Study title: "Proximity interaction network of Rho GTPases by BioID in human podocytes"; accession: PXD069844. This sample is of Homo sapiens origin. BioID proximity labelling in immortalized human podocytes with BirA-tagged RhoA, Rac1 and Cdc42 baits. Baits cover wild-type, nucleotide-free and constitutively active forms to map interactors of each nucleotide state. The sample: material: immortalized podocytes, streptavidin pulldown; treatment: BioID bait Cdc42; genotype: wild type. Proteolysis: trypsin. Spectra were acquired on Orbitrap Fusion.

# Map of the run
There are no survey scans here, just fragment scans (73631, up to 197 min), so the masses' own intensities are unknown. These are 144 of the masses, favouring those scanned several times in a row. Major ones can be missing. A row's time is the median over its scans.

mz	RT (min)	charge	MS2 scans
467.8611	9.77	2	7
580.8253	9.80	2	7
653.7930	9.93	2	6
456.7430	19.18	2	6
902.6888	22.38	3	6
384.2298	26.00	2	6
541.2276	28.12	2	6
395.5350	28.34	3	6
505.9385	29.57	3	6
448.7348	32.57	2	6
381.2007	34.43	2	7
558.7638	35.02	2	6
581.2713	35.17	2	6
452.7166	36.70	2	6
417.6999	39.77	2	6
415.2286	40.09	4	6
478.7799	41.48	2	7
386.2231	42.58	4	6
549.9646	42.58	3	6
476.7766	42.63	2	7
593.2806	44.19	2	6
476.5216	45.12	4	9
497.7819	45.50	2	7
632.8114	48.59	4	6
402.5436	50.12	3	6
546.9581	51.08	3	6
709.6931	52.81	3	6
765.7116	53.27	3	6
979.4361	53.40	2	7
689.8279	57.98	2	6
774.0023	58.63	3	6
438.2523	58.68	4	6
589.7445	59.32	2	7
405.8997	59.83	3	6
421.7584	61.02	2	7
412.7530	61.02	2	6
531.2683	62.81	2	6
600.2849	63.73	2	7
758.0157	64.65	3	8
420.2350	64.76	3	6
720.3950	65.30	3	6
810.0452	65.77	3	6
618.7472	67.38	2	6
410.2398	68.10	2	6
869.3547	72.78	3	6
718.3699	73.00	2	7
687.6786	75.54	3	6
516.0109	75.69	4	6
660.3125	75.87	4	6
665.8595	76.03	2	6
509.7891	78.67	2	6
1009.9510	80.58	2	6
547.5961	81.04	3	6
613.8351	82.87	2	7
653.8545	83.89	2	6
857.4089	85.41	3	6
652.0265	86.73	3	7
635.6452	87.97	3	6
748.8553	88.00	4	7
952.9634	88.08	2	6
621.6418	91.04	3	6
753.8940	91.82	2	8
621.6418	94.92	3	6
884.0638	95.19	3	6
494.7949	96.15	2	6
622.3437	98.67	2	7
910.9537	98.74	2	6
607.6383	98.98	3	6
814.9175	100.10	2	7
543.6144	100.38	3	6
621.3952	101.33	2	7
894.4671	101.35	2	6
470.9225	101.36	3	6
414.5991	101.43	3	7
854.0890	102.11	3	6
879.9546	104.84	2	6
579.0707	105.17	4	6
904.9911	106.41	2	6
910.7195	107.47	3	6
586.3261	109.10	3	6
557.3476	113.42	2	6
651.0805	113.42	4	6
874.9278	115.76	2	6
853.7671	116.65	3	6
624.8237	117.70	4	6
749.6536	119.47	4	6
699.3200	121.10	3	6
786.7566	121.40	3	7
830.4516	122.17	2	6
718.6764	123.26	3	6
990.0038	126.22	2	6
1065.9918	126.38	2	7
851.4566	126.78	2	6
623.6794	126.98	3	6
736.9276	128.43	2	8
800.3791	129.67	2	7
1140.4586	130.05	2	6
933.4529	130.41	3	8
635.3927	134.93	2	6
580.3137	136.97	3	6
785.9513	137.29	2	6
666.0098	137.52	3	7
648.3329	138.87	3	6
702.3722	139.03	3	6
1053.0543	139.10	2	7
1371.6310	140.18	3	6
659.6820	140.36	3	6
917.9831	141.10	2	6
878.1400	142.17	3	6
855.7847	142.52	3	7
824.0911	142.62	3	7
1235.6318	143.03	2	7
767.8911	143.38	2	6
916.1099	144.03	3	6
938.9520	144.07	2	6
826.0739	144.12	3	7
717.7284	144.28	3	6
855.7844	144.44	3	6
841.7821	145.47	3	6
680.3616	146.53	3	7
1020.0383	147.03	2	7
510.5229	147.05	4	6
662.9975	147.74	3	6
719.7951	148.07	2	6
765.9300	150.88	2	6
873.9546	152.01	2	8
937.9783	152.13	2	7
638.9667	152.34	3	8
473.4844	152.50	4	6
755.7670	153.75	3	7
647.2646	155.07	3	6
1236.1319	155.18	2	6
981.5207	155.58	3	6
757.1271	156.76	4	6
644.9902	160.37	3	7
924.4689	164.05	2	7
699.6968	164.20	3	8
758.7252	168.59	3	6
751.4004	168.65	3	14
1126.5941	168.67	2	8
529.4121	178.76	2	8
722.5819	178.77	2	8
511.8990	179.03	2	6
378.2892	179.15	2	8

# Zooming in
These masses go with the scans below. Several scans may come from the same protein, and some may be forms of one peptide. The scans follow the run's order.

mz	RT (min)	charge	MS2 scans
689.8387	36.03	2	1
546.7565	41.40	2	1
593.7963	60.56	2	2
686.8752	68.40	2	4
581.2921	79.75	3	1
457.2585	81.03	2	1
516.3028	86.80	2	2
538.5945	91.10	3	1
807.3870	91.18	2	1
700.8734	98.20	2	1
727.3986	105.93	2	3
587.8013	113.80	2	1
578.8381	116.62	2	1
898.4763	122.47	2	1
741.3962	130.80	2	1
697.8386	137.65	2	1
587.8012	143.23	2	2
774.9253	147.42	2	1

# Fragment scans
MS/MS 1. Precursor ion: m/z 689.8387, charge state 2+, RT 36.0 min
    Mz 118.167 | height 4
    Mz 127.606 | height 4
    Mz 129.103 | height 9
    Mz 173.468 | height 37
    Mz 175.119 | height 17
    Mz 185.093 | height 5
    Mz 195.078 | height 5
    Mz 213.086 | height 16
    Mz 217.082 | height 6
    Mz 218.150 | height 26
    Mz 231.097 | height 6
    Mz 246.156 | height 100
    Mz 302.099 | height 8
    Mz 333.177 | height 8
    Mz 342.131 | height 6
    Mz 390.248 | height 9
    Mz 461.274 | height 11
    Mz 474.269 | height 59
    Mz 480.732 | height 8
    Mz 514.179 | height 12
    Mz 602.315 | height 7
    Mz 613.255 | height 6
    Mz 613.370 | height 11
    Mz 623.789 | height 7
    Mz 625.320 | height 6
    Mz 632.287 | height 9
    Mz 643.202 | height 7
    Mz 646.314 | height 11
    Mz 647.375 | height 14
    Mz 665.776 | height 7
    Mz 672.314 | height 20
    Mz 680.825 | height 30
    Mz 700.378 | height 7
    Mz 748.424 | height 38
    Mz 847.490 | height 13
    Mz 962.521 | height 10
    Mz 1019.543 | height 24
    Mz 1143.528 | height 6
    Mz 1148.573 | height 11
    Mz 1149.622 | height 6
What each peak is:
y2 +AK 218.150
y3 +D 333.177
y4 +K 461.274
y6 +SV 647.375
y7 +T 748.424
y8 +V 847.490
y9 +D 962.521
y10 +G 1019.543
y11 +E 1148.573
y12 2+ +T 625.320
b2 +ET 231.097
y1-H2O 129.103
b2-H2O 213.086
b3-H2O 342.131
b5-H2O 514.179
b6-H2O 613.255
b11-H2O 1143.528
int(EGD) 302.099
Best match: ETEGDVTSVKDAK
Est. probability: 99%

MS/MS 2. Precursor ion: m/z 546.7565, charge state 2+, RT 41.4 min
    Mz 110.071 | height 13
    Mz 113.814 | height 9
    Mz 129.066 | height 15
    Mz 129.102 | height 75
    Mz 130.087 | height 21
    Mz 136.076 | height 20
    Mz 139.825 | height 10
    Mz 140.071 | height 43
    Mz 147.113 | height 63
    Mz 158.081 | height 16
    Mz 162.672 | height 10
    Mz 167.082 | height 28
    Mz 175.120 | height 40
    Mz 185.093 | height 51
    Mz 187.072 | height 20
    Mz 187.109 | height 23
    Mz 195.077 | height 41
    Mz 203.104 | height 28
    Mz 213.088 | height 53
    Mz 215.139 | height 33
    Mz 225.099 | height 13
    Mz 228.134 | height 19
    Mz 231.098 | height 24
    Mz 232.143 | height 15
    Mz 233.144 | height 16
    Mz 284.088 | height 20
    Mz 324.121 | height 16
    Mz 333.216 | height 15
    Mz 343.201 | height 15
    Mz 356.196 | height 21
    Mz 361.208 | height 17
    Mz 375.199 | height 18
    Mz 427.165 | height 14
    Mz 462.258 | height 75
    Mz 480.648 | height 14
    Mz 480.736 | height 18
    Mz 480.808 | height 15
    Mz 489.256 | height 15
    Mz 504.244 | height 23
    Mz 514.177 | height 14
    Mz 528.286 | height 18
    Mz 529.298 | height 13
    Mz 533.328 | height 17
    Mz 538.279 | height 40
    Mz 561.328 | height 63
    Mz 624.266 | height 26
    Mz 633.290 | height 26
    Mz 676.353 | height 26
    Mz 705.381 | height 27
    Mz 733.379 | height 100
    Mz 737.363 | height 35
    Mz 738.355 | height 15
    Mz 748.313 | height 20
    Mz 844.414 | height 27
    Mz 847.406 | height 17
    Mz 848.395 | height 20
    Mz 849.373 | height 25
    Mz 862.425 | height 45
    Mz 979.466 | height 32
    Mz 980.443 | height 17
Against scan 1, the neutral mass is about 286.16 Da lighter. Shared peaks include that scan's b2. Shifted by that mass: scan 1's y6 to 361.208 (y3 here), y7 to 462.258 (y4 here), y8 to 561.328 (y5 here), y9 to 676.353 (y6 here), y10 to 733.379 (y7 here).
What each peak is:
y1 +K 147.113
y3 +S[Formyl]V 361.208
y4 +T 462.258
y5 +V 561.328
y6 +D 676.353
y7 +G 733.379
y8 +E 862.425
b2 +ET 231.098
y1-H2O 129.102
y1-NH3 130.087
y3-H2O 343.201
y8-H2O 844.414
b2-H2O 213.088
b5-H2O 514.177
a2 203.104
Best match: ETEGDVTS[Formyl]VK
Est. probability: 65%
Alternatives: ETEGDVT[Formyl]SVK, 25%

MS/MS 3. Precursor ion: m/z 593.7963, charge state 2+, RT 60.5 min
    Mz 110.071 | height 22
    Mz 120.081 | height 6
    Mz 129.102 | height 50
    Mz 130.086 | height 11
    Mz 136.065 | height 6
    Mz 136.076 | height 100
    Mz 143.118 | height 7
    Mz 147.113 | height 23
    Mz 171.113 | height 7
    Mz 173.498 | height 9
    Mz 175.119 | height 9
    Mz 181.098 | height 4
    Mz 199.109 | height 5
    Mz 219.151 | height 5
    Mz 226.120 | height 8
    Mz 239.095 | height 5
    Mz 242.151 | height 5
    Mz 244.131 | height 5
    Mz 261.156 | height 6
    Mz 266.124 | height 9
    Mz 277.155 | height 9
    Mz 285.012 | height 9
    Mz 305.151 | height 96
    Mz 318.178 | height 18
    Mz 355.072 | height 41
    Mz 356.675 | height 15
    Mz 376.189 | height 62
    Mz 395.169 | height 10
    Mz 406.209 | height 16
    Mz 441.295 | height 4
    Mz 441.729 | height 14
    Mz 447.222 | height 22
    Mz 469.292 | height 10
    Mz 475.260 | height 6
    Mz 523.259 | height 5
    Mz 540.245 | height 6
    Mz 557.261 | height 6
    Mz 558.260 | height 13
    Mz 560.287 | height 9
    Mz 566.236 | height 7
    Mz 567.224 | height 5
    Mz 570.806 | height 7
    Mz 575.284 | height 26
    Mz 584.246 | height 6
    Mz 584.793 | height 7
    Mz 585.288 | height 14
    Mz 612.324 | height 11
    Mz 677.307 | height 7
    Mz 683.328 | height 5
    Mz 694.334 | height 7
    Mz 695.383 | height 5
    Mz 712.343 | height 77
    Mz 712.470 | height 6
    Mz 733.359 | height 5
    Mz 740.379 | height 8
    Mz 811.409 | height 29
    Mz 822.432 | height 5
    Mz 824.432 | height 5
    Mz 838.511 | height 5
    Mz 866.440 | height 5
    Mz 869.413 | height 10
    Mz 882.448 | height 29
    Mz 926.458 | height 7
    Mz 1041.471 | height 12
What each peak is:
y1 +K 147.113
y2 +N 261.156
y3 +G 318.178
y4 +E 447.222
y5 +Q 575.284
y6 +H 712.343
y6 2+ 356.675
y7 +V 811.409
y7 2+ 406.209
y8 +A 882.448
y8 2+ 441.729
y9 2+ +Y 523.259
b2 +[Formyl]-LY 305.151
b3 +A 376.189
b4 +V 475.260
b5 +H 612.324
b6 +Q 740.379
b7 +E 869.413
y1-H2O 129.102
y1-NH3 130.086
y2-NH3 244.131
y5-NH3 558.260
y6-H2O 694.334
a2 277.155
p-H2O 2+ 584.793
p-NH3 2+ 585.288
int(AV-CO) 143.118
int(AV) 171.113
int(HQ) 266.124
int(HQE) 395.169
Imm-H 110.071
Imm-Y 136.076
Best match: [Formyl]-LYAVHQEGNK
Est. probability: 90%

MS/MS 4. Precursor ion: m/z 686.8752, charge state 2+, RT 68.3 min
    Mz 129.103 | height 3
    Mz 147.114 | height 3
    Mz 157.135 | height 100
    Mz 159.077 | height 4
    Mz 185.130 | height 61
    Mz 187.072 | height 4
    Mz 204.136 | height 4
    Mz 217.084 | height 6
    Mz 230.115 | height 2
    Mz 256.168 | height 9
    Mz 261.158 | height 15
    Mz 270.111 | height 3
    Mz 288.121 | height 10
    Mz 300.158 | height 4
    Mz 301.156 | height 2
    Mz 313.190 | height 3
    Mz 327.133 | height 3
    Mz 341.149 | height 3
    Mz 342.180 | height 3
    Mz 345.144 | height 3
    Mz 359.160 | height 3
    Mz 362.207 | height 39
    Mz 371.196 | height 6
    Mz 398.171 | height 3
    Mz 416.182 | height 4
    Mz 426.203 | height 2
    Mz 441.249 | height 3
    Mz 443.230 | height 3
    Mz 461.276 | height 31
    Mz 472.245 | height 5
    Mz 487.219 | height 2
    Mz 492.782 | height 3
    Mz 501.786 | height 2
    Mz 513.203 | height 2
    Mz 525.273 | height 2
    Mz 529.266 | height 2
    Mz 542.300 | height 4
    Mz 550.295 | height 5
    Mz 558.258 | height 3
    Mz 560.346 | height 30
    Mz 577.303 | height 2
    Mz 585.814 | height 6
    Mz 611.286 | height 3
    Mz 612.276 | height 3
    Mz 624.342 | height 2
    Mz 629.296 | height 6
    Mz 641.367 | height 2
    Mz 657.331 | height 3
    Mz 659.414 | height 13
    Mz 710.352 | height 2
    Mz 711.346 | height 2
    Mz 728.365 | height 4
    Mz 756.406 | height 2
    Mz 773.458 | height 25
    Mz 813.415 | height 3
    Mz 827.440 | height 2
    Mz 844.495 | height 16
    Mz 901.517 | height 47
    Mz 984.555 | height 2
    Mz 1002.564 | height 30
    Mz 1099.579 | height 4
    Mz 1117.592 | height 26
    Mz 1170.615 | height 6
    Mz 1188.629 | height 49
What each peak is:
y1 +K 147.114
y2 +G 204.136
y3 +G 261.158
y4 +T 362.207
y5 +V 461.276
y6 +V 560.346
y7 +V 659.414
y8 +N 773.458
y9 +A 844.495
y10 +G 901.517
y11 +T 1002.564
y11 2+ 501.786
y12 +D 1117.592
y13 +A 1188.629
b2 +AI 185.130
b3 +A 256.168
b4 +D 371.196
b5 +T 472.245
b6 +G 529.266
b9 +ANV 813.415
y1-H2O 129.103
y11-H2O 984.555
y11-H2O 2+ 492.782
y12-H2O 1099.579
y12-H2O 2+ 550.295
y13-H2O 1170.615
y13-H2O 2+ 585.814
a2 157.135
int(TG) 159.077
int(AD) 187.072
int(DT) 217.084
int(TGA) 230.115
int(ADT-H2O) 270.111
int(ADT) 288.121
int(IAD) 300.158
int(NVV) 313.190
int(GANV) 342.180
int(ADTG) 345.144
Best match: AIADTGANVVVTGGK
Est. probability: 99%

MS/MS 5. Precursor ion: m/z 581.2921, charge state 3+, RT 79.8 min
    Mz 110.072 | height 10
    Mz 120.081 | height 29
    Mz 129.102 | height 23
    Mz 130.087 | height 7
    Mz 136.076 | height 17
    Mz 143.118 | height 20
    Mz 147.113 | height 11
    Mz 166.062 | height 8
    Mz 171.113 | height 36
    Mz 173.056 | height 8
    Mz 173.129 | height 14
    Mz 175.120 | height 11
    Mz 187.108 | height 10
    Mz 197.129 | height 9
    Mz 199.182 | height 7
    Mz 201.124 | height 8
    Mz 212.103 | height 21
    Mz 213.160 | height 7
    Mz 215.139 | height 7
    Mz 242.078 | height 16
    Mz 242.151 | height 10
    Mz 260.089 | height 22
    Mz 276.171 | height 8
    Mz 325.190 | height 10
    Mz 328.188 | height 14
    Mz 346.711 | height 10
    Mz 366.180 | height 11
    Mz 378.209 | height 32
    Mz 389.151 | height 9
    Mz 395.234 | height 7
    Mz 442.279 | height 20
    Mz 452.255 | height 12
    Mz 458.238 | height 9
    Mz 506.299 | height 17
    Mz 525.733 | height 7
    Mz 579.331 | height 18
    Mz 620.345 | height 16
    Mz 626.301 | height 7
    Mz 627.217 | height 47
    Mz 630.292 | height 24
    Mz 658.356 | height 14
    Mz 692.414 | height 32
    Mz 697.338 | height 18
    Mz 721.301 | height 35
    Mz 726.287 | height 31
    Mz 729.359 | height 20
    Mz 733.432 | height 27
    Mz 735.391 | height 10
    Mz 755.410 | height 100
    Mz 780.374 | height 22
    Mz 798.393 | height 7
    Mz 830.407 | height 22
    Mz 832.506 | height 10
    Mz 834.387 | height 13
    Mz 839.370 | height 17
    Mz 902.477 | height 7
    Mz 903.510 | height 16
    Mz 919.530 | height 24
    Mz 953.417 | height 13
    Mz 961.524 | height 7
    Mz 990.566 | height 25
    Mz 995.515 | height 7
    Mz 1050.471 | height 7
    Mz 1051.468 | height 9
What each peak is:
y1 +K 147.113
y5 627.217
y6 +V 726.287
y7 +L 839.370
y8 +N 953.417
y9 +P 1050.471
y9 2+ 525.733
b5 579.331
b6 +L 692.414
b6 2+ 346.711
b7 2+ +P 395.234
b8 +N 903.510
b8 2+ 452.255
b14 2+ 798.393
y1-H2O 129.102
y1-NH3 130.087
y2-NH3 201.124
int(LPN) 325.190
Imm-H 110.072
Best match: KAHEILPNLVC[Carboxymethyl]C[Carboxymethyl]SAK
Est. probability: 99%
Probably co-isolated: DGSFPSEPGLR, charge 2, m/z 581.28; its peaks: b2 173.056, y1 175.120, b3 260.089, y4 442.279, y6 658.356, y7 755.410, y8 902.477

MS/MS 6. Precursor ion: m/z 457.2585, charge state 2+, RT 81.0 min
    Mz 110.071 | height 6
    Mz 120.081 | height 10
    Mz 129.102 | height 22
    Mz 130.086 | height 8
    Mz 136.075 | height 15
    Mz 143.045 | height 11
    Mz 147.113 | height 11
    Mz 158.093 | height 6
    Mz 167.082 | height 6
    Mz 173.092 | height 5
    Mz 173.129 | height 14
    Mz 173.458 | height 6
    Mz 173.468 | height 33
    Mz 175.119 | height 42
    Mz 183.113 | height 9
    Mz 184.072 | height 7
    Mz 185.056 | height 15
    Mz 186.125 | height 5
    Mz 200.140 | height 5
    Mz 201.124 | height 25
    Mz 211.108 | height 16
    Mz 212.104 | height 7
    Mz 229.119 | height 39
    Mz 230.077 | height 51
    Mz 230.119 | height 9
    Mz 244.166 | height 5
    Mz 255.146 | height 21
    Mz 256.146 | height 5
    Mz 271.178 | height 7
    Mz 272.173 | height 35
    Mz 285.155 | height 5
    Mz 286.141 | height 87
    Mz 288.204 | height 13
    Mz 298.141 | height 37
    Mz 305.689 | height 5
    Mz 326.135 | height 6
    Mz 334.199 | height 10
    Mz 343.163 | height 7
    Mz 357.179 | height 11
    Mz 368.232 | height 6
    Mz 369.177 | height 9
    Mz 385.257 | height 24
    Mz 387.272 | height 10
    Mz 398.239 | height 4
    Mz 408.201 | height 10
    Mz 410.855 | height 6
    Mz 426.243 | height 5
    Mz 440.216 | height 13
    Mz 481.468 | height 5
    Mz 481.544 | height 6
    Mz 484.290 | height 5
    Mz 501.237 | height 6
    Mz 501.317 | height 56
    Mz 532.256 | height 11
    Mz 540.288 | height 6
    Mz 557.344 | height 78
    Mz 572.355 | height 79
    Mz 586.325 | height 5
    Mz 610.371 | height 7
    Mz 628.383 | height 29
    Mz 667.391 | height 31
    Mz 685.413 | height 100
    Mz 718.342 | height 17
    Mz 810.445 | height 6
What each peak is:
y1 +R 175.119
y2 +P 272.173
y3 +L 385.257
y5 +TA 557.344
y6 +A 628.383
b2 +[Formyl]-TV 229.119
b3 +G 286.141
b4 +A 357.179
y1-NH3 158.093
y2-NH3 255.146
y3-NH3 368.232
y6-H2O 610.371
y6-H2O 2+ 305.689
y7-H2O 667.391
y7-H2O 2+ 334.199
b2-H2O 211.108
b5-H2O 440.216
a2 201.124
int(AT) 173.092
Best match: [Formyl]-TVGATALPR
Est. probability: 85%
Alternatives: something unlisted, 15%

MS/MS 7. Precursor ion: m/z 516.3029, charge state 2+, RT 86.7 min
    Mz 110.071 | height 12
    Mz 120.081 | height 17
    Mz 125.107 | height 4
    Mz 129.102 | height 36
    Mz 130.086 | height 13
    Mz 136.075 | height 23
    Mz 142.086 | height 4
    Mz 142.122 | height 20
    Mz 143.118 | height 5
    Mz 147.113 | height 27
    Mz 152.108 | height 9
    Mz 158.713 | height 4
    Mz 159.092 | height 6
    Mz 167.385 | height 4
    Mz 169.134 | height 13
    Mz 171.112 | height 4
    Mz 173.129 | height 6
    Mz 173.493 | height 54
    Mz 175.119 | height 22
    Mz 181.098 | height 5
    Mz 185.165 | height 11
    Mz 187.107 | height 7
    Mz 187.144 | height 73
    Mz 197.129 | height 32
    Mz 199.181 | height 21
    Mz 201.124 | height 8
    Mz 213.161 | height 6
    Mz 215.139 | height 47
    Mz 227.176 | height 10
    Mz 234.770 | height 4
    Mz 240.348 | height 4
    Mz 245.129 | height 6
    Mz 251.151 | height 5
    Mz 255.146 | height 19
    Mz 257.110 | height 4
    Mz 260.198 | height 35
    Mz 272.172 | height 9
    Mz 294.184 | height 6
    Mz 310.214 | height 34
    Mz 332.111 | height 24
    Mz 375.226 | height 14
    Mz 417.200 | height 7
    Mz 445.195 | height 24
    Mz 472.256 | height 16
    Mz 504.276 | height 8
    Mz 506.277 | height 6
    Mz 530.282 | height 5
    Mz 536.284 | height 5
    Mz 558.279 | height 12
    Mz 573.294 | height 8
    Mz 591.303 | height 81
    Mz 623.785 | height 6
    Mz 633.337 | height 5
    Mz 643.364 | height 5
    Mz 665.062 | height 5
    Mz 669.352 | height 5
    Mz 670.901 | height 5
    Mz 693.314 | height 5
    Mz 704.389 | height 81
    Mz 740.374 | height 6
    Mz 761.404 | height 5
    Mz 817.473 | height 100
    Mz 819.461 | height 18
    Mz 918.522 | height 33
What each peak is:
y1 +K 147.113
y2 +I 260.198
y3 +D 375.226
y4 +E 504.276
y5 +S 591.303
y6 +I 704.389
y7 +L 817.473
y8 +T 918.522
b2 +LT 215.139
y1-H2O 129.102
y1-NH3 130.086
y5-H2O 573.294
b2-H2O 197.129
b3-H2O 310.214
a2 187.144
int(IS-CO) 173.129
int(LI-CO) 199.181
int(IS) 201.124
int(LI) 227.176
int(SED) 332.111
int(ISED) 445.195
Best match: LTLISEDIK
Est. probability: 99%

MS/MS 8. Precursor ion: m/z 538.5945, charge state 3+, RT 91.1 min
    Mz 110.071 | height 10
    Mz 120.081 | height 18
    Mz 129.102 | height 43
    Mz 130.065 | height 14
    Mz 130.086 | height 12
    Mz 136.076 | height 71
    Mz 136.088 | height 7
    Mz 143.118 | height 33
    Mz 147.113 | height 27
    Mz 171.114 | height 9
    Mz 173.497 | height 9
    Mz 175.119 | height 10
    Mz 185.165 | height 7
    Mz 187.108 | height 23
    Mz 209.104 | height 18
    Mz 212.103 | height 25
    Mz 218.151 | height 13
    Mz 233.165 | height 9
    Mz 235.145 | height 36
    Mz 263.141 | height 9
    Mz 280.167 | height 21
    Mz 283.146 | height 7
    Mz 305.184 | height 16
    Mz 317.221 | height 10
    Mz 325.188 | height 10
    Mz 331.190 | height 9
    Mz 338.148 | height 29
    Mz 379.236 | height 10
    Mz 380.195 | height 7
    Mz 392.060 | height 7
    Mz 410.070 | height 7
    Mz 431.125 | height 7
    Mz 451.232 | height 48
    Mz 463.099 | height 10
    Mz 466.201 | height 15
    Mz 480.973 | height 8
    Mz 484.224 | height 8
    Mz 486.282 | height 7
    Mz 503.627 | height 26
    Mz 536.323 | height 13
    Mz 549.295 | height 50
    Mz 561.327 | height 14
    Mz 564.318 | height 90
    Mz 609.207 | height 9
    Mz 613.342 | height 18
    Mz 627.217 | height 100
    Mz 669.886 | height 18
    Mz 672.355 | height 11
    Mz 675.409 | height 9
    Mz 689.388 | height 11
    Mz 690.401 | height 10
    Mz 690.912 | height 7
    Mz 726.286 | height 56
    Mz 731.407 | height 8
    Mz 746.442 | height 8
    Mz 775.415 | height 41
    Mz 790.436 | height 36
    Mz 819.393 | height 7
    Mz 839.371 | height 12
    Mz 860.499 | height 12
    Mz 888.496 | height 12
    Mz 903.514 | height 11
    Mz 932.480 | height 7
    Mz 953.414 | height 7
Against scan 5, this peptide measures about 128.09 Da lighter. The peaks in common include scan 5's y1, y5, y6, y7 and y8. Moved by the same mass, divided by the ion's charge: that scan's b5 to 451.232 (b4 here), b6 to 564.318 (b5 here), b7 2+ to 331.190 (b6 2+ here), b8 to 775.415 (b7 here).
What each peak is:
y1 +K 147.113
y2 +A 218.151
y3 +S 305.184
y4 +C[Carboxymethyl] 466.201
y5 +C[Carboxymethyl] 627.217
y6 +V 726.286
y7 +L 839.371
y8 +N 953.414
b2 +AH 209.104
b3 +E 338.148
b4 +I 451.232
b5 +L 564.318
b6 2+ +P 331.190
b7 +N 775.415
b8 +L 888.496
y1-H2O 129.102
y1-NH3 130.086
y5-H2O 609.207
a5 536.323
a8 860.499
int(PN) 212.103
int(LPN) 325.188
int(HEI) 380.195
int(C[Carboxymethyl]C[Carboxymethyl]S-H2O) 392.060
int(C[Carboxymethyl]C[Carboxymethyl]S) 410.070
Imm-H 110.071
Best match: AHEILPNLVC[Carboxymethyl]C[Carboxymethyl]SAK
Est. probability: 99%

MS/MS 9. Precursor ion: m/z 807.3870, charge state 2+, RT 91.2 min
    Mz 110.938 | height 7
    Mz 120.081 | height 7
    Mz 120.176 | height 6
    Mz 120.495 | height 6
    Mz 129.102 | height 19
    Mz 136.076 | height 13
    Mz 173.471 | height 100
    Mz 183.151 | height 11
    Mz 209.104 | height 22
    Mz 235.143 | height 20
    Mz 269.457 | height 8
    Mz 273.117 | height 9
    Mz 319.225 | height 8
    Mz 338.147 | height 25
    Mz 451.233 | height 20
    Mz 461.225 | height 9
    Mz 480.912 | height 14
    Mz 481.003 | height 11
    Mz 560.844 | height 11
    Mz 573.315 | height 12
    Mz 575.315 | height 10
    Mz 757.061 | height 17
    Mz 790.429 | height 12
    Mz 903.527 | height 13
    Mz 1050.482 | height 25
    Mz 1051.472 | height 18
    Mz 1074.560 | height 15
Same neutral mass as scan 8, at another charge and at about the same time. The peaks in common include scan 8's b2, b3 and b4.
What each peak is:
b2 +AH 209.104
b3 +E 338.147
b4 +I 451.233
y1-H2O 129.102
Best match: AHEILPNLVC[Carboxymethyl]C[Carboxymethyl]SAK
Est. probability: 60%
Alternatives: something unlisted, 40%

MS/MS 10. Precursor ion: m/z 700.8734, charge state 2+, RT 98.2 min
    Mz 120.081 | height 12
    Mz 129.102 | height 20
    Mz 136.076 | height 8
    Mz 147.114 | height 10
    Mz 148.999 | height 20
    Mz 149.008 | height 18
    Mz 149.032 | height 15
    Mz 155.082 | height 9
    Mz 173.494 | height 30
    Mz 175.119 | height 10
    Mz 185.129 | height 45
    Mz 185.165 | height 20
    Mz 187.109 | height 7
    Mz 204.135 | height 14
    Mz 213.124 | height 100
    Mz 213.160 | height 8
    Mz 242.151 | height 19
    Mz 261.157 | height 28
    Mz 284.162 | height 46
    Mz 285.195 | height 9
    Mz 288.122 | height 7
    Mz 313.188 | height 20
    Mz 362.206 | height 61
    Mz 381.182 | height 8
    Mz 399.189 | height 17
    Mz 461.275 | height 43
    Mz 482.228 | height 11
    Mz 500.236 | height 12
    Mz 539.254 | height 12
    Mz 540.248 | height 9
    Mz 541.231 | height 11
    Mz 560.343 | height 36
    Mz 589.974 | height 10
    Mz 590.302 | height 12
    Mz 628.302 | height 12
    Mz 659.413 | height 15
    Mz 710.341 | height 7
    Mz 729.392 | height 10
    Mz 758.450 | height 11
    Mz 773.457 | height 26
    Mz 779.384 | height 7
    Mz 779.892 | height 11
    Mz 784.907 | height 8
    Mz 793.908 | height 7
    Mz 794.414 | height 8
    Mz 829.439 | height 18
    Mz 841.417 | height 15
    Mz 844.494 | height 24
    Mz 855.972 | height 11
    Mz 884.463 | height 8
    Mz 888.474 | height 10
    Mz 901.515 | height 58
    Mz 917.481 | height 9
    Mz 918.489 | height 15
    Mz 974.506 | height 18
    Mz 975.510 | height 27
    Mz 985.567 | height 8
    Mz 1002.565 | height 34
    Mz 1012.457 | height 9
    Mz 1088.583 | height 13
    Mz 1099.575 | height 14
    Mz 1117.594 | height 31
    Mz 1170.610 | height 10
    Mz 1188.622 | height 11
Against scan 4, this peptide measures about 28.00 Da heavier. The peaks in common include that scan's y6, y7, y8, y9, y10, y11, y12 and y13. Moved by the same mass: that scan's b2 to 213.124, b3 to 284.162, b4 to 399.189, b5 to 500.236, b9 to 841.417.
What each peak is:
y1 +K 147.114
y2 +G 204.135
y3 +G 261.157
y4 +T 362.206
y5 +V 461.275
y6 +V 560.343
y7 +V 659.413
y8 +N 773.457
y9 +A 844.494
y10 +G 901.515
y11 +T 1002.565
y12 +D 1117.594
y13 +A 1188.622
b2 +[Formyl]-AI 213.124
b3 +A 284.162
b4 +D 399.189
b5 +T 500.236
b7 +GA 628.302
b9 +NV 841.417
y1-H2O 129.102
y2-NH3 187.109
y12-H2O 1099.575
y13-H2O 1170.610
b4-H2O 381.182
b5-H2O 482.228
b6-H2O 539.254
a2 185.129
int(ADT) 288.122
int(NVV) 313.188
Best match: [Formyl]-AIADTGANVVVTGGK
Est. probability: 85%
Alternatives: something unlisted, 15%

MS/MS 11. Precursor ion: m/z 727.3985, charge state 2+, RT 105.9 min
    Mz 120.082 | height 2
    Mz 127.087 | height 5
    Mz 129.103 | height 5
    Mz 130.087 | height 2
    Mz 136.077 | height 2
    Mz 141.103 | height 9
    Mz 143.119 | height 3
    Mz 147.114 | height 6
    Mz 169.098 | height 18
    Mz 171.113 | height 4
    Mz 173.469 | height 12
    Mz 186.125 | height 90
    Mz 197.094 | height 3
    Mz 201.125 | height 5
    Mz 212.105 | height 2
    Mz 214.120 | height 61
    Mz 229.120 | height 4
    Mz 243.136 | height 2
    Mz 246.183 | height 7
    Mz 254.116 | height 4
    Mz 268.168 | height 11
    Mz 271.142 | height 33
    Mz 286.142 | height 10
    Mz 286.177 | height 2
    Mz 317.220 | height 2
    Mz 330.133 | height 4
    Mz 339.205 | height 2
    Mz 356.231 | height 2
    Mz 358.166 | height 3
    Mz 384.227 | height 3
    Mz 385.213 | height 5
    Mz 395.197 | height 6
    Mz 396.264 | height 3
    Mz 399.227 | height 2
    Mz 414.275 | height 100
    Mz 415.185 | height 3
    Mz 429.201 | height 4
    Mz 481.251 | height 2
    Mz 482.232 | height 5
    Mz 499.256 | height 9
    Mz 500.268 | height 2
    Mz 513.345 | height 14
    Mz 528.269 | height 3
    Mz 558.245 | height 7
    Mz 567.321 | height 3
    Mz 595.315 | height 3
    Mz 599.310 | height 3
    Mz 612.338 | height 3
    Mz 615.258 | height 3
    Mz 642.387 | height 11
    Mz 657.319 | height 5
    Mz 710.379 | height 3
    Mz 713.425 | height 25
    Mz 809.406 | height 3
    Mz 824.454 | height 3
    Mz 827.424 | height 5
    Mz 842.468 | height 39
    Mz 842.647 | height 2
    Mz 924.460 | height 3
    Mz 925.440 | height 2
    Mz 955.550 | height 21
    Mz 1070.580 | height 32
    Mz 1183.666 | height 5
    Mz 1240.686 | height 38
What each peak is:
y1 +K 147.114
y2 +V 246.183
y3 +A 317.220
y4 +P 414.275
y5 +V 513.345
y6 +E 642.387
y7 +A 713.425
y8 +E 842.468
y9 +I 955.550
y10 +D 1070.580
y11 +L 1183.666
y12 +G 1240.686
b2 +NV 214.120
b3 +G 271.142
b4 +L 384.227
b5 +D 499.256
b6 +I 612.338
y1-H2O 129.103
y1-NH3 130.087
y4-H2O 396.264
y8-H2O 824.454
b2-NH3 197.094
b3-NH3 254.116
b5-NH3 482.232
b6-NH3 595.315
a2 186.125
a4 356.231
int(PA-CO) 141.103
int(GL-CO) 143.119
int(PA) 169.098
int(GL) 171.113
int(LD-CO) 201.125
int(LD) 229.120
int(IE) 243.136
int(VPA) 268.168
int(GLD) 286.142
int(EAE) 330.133
int(DIE) 358.166
int(VGLD) 385.213
int(GLDI) 399.227
int(DIEA) 429.201
Best match: NVGLDIEAEVPAVK
Est. probability: 99%

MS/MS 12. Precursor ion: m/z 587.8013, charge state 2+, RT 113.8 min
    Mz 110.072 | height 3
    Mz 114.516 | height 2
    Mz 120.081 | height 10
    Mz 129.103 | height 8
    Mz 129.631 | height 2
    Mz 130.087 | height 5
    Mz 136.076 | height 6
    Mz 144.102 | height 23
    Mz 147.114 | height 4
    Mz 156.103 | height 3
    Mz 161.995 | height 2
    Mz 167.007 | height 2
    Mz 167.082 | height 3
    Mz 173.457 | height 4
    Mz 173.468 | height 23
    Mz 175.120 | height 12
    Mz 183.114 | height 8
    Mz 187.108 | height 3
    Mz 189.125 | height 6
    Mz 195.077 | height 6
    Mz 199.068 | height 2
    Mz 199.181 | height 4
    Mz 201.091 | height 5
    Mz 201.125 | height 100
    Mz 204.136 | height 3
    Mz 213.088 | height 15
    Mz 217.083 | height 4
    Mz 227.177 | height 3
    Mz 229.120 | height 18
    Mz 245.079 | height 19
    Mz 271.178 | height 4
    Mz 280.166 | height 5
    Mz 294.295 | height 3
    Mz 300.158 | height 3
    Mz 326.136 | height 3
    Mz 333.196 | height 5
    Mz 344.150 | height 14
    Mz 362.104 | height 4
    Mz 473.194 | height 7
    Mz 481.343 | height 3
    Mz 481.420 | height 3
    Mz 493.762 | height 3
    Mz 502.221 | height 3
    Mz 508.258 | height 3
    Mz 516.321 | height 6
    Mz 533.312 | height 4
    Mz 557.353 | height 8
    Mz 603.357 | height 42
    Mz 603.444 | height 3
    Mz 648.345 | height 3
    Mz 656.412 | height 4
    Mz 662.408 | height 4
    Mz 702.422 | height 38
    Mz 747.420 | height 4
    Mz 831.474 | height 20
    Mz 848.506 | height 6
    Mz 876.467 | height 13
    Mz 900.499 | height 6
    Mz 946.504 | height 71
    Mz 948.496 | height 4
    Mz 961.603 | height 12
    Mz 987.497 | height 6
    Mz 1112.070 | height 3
What each peak is:
y1 +R 175.120
y4 +S[Formyl]LL 516.321
y5 +S 603.357
y6 +V 702.422
y7 +E 831.474
y8 +D 946.504
b2 +DI 229.120
b3 +D 344.150
b4 +E 473.194
y2-NH3 271.178
b3-H2O 326.136
a2 201.125
Best match: DIDEVSS[Formyl]LLR
Est. probability: 85%
Alternatives: something unlisted, 15%

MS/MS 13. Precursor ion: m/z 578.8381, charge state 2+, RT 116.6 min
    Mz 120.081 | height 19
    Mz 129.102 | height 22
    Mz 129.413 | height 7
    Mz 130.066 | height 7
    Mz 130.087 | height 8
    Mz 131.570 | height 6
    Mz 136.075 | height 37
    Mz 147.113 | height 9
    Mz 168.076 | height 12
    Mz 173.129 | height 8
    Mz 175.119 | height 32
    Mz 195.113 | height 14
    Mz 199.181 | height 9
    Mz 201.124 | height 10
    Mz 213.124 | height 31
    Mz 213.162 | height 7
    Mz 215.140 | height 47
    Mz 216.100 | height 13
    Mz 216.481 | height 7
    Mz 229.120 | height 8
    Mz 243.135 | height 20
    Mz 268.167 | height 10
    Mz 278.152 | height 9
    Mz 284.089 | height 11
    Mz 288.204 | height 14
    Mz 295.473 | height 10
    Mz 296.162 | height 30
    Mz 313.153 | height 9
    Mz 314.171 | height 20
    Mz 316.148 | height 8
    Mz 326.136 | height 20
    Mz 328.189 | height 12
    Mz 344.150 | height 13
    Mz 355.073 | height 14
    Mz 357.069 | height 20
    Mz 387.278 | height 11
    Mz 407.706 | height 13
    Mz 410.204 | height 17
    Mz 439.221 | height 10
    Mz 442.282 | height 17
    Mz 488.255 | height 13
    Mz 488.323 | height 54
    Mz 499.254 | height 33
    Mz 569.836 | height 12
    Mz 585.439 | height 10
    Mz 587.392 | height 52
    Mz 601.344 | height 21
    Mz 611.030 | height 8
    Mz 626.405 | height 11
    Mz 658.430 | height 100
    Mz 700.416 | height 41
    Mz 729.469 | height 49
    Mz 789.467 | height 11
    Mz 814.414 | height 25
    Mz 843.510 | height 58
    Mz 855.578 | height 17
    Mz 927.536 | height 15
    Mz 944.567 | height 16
What each peak is:
y1 +R 175.119
y2 +L 288.204
y3 +V 387.278
y4 +T 488.323
y5 +V 587.392
y6 +A 658.430
y7 +A 729.469
y8 +N 843.510
y9 +T 944.567
b2 +[Formyl]-LA 213.124
b3 +T 314.171
b5 +NA 499.254
y9-NH3 927.536
b2-H2O 195.113
b3-H2O 296.162
b4-H2O 410.204
p-H2O 2+ 569.836
int(VT-CO) 173.129
int(VT) 201.124
int(VL) 213.162
int(TN) 216.100
Best match: [Formyl]-LATNAAVTVLR
Est. probability: 90%

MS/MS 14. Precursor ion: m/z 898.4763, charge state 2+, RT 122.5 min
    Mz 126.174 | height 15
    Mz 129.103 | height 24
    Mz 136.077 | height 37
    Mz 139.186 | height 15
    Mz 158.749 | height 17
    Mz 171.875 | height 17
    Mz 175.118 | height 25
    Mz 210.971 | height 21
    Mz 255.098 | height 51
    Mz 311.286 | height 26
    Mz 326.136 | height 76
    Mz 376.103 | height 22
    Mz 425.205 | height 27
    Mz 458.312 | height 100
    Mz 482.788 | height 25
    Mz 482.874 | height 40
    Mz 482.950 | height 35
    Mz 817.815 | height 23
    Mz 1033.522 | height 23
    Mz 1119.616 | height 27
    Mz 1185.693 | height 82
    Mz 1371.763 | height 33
What each peak is:
y1 +R 175.118
y11 1185.693
y13 +GE 1371.763
b2 +[Formyl]-EP 255.098
b3 +A 326.136
b4 +V 425.205
Best match: [Formyl]-EPAVGEPAEVTTTVLVR
Est. probability: 40%
Alternatives: something unlisted, 60%

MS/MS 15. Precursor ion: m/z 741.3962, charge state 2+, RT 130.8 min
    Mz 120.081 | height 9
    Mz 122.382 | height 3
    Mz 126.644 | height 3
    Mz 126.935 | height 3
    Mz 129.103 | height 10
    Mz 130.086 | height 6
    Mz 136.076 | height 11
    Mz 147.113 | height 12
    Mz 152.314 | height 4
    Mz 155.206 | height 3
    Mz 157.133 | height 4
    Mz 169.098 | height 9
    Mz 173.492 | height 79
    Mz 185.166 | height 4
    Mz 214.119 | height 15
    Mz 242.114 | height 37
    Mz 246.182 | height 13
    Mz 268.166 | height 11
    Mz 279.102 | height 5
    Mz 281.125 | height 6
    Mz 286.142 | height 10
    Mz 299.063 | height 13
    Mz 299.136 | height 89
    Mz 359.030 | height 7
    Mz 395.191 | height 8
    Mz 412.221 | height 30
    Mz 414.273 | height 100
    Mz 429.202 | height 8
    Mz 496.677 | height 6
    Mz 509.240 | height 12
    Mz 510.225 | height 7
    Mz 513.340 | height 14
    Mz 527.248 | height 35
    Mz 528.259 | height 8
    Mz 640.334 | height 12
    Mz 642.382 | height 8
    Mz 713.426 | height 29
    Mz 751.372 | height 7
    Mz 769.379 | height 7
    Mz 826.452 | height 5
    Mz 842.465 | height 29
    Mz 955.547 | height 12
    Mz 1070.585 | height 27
Against scan 11, this peptide measures about 28.00 Da heavier. Shared peaks include that scan's y2, y4, y5, y6, y7, y8, y9 and y10. Shifted by that mass: scan 11's b2 to 242.114, b3 to 299.136, b4 to 412.221, b5 to 527.248, b6 to 640.334.
What each peak is:
y1 +K 147.113
y2 +V 246.182
y4 +PA 414.273
y5 +V 513.340
y6 +E 642.382
y7 +A 713.426
y8 +E 842.465
y9 +I 955.547
y10 +D 1070.585
b2 +[Formyl]-NV 242.114
b3 +G 299.136
b4 +L 412.221
b5 +D 527.248
b6 +I 640.334
b7 +E 769.379
y1-H2O 129.103
y1-NH3 130.086
b3-H2O 281.125
b4-NH3 395.191
b5-H2O 509.240
b5-NH3 510.225
b7-H2O 751.372
a2 214.119
int(PA) 169.098
int(VPA) 268.166
int(GLD) 286.142
int(DIEA) 429.202
Best match: [Formyl]-NVGLDIEAEVPAVK
Est. probability: 80%
Alternatives: something unlisted, 20%

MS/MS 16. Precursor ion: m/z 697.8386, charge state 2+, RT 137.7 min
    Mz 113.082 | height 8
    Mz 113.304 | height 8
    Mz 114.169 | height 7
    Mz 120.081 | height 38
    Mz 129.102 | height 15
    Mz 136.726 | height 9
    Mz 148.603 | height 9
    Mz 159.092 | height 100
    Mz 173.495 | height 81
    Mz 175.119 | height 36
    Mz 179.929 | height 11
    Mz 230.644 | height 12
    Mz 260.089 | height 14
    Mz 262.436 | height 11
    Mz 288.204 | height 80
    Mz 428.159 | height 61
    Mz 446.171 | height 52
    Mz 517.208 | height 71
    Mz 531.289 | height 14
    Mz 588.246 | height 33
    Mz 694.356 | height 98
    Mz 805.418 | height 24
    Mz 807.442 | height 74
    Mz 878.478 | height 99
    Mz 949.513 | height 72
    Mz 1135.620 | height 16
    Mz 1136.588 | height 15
What each peak is:
y1 +R 175.119
y2 +I 288.204
y4 +QD 531.289
y5 +Y 694.356
y6 +I 807.442
y7 +A 878.478
y8 +A 949.513
b3 +[Formyl]-SGS 260.089
b4 +W 446.171
b5 +A 517.208
b6 +A 588.246
b4-H2O 428.159
Imm-W 159.092
Best match: [Formyl]-SGSWAAIYQDIR
Est. probability: 85%
Alternatives: something unlisted, 15%

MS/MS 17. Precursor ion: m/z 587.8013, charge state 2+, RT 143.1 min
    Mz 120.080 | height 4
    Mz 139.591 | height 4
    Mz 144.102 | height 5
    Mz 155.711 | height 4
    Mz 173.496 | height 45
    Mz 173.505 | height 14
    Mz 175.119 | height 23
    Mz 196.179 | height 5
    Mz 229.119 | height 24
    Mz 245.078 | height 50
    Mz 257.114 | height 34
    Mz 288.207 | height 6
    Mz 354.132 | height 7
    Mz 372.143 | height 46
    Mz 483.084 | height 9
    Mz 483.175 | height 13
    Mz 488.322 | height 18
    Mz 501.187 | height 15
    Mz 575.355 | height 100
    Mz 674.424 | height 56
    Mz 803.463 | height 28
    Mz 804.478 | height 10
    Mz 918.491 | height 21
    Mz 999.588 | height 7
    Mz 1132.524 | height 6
What each peak is:
y1 +R 175.119
y2 +L 288.207
y4 +SL 488.322
y5 +S 575.355
y6 +V 674.424
y7 +E 803.463
y8 +D 918.491
b2 +[Formyl]-DI 257.114
b3 +D 372.143
b4 +E 501.187
b3-H2O 354.132
b4-H2O 483.175
a2 229.119
int(DE) 245.078
Best match: [Formyl]-DIDEVSSLLR
Est. probability: 85%
Alternatives: something unlisted, 15%

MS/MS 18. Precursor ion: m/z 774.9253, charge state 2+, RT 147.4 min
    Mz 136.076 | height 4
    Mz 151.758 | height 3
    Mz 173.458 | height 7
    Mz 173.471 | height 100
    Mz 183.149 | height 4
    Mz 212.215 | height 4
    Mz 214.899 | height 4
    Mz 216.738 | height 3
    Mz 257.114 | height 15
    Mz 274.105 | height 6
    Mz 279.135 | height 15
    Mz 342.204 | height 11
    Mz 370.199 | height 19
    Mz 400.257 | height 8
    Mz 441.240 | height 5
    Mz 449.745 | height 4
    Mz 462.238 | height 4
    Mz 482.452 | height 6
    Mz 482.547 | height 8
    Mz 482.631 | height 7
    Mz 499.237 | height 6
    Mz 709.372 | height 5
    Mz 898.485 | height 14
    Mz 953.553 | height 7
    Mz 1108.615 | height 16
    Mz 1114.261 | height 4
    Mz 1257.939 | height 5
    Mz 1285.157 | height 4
What each peak is:
y4 400.257
y8 898.485
y8 2+ 449.745
y10 +PL 1108.615
b2 +[Formyl]-VE 257.114
b3 +L 370.199
b4 +A 441.240
a3 342.204
int(PLPSWQ) 709.372
Best match: [Formyl]-VELAPLPSWQPVGK
Est. probability: 40%
Alternatives: something unlisted, 60%

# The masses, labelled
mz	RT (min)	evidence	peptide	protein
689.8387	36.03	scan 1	ETEGDVTSVKDAK	CCT8
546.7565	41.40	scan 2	ETEGDVTS[Formyl]VK (site uncertain)	CCT8
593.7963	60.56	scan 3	[Formyl]-LYAVHQEGNK	CCT8
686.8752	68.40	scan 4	AIADTGANVVVTGGK	CCT8
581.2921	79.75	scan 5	KAHEILPNLVC[Carboxymethyl]C[Carboxymethyl]SAK	CCT8
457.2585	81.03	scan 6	[Formyl]-TVGATALPR	CCT8
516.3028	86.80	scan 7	LTLISEDIK	PTPN1
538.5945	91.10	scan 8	AHEILPNLVC[Carboxymethyl]C[Carboxymethyl]SAK	CCT8
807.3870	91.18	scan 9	AHEILPNLVC[Carboxymethyl]C[Carboxymethyl]SAK (uncertain)	CCT8, if the peptide is right
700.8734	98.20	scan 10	[Formyl]-AIADTGANVVVTGGK	CCT8
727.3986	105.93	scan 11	NVGLDIEAEVPAVK	CCT8
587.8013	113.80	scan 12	DIDEVSS[Formyl]LLR	CCT8
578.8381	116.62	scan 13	[Formyl]-LATNAAVTVLR	CCT8
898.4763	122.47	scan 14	[Formyl]-EPAVGEPAEVTTTVLVR (only a guess)	ICAM1, if the peptide is right
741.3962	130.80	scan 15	[Formyl]-NVGLDIEAEVPAVK (uncertain)	CCT8, if the peptide is right
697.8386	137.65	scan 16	[Formyl]-SGSWAAIYQDIR	PTPN1
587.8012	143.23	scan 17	[Formyl]-DIDEVSSLLR	CCT8
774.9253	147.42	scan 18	[Formyl]-VELAPLPSWQPVGK (only a guess)	ICAM1, if the peptide is right

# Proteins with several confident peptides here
- Scans 1, 2, 3, 4, 5, 6, 8, 10, 11, 12, 13 and 17: 10 peptides of T-complex protein 1 subunit theta (CCT8, P50990). These scans cover residues 138-152, 156-165, 226-238, 282-296, 327-335, 467-490 and 510-520 of its 548 residues. Scans 9 and 15 may belong here too.
- Scans 7 and 16: 2 peptides of Tyrosine-protein phosphatase non-receptor type 1 (PTPN1, P18031). These scans cover residues 13-24 and 142-150 of its 435 residues.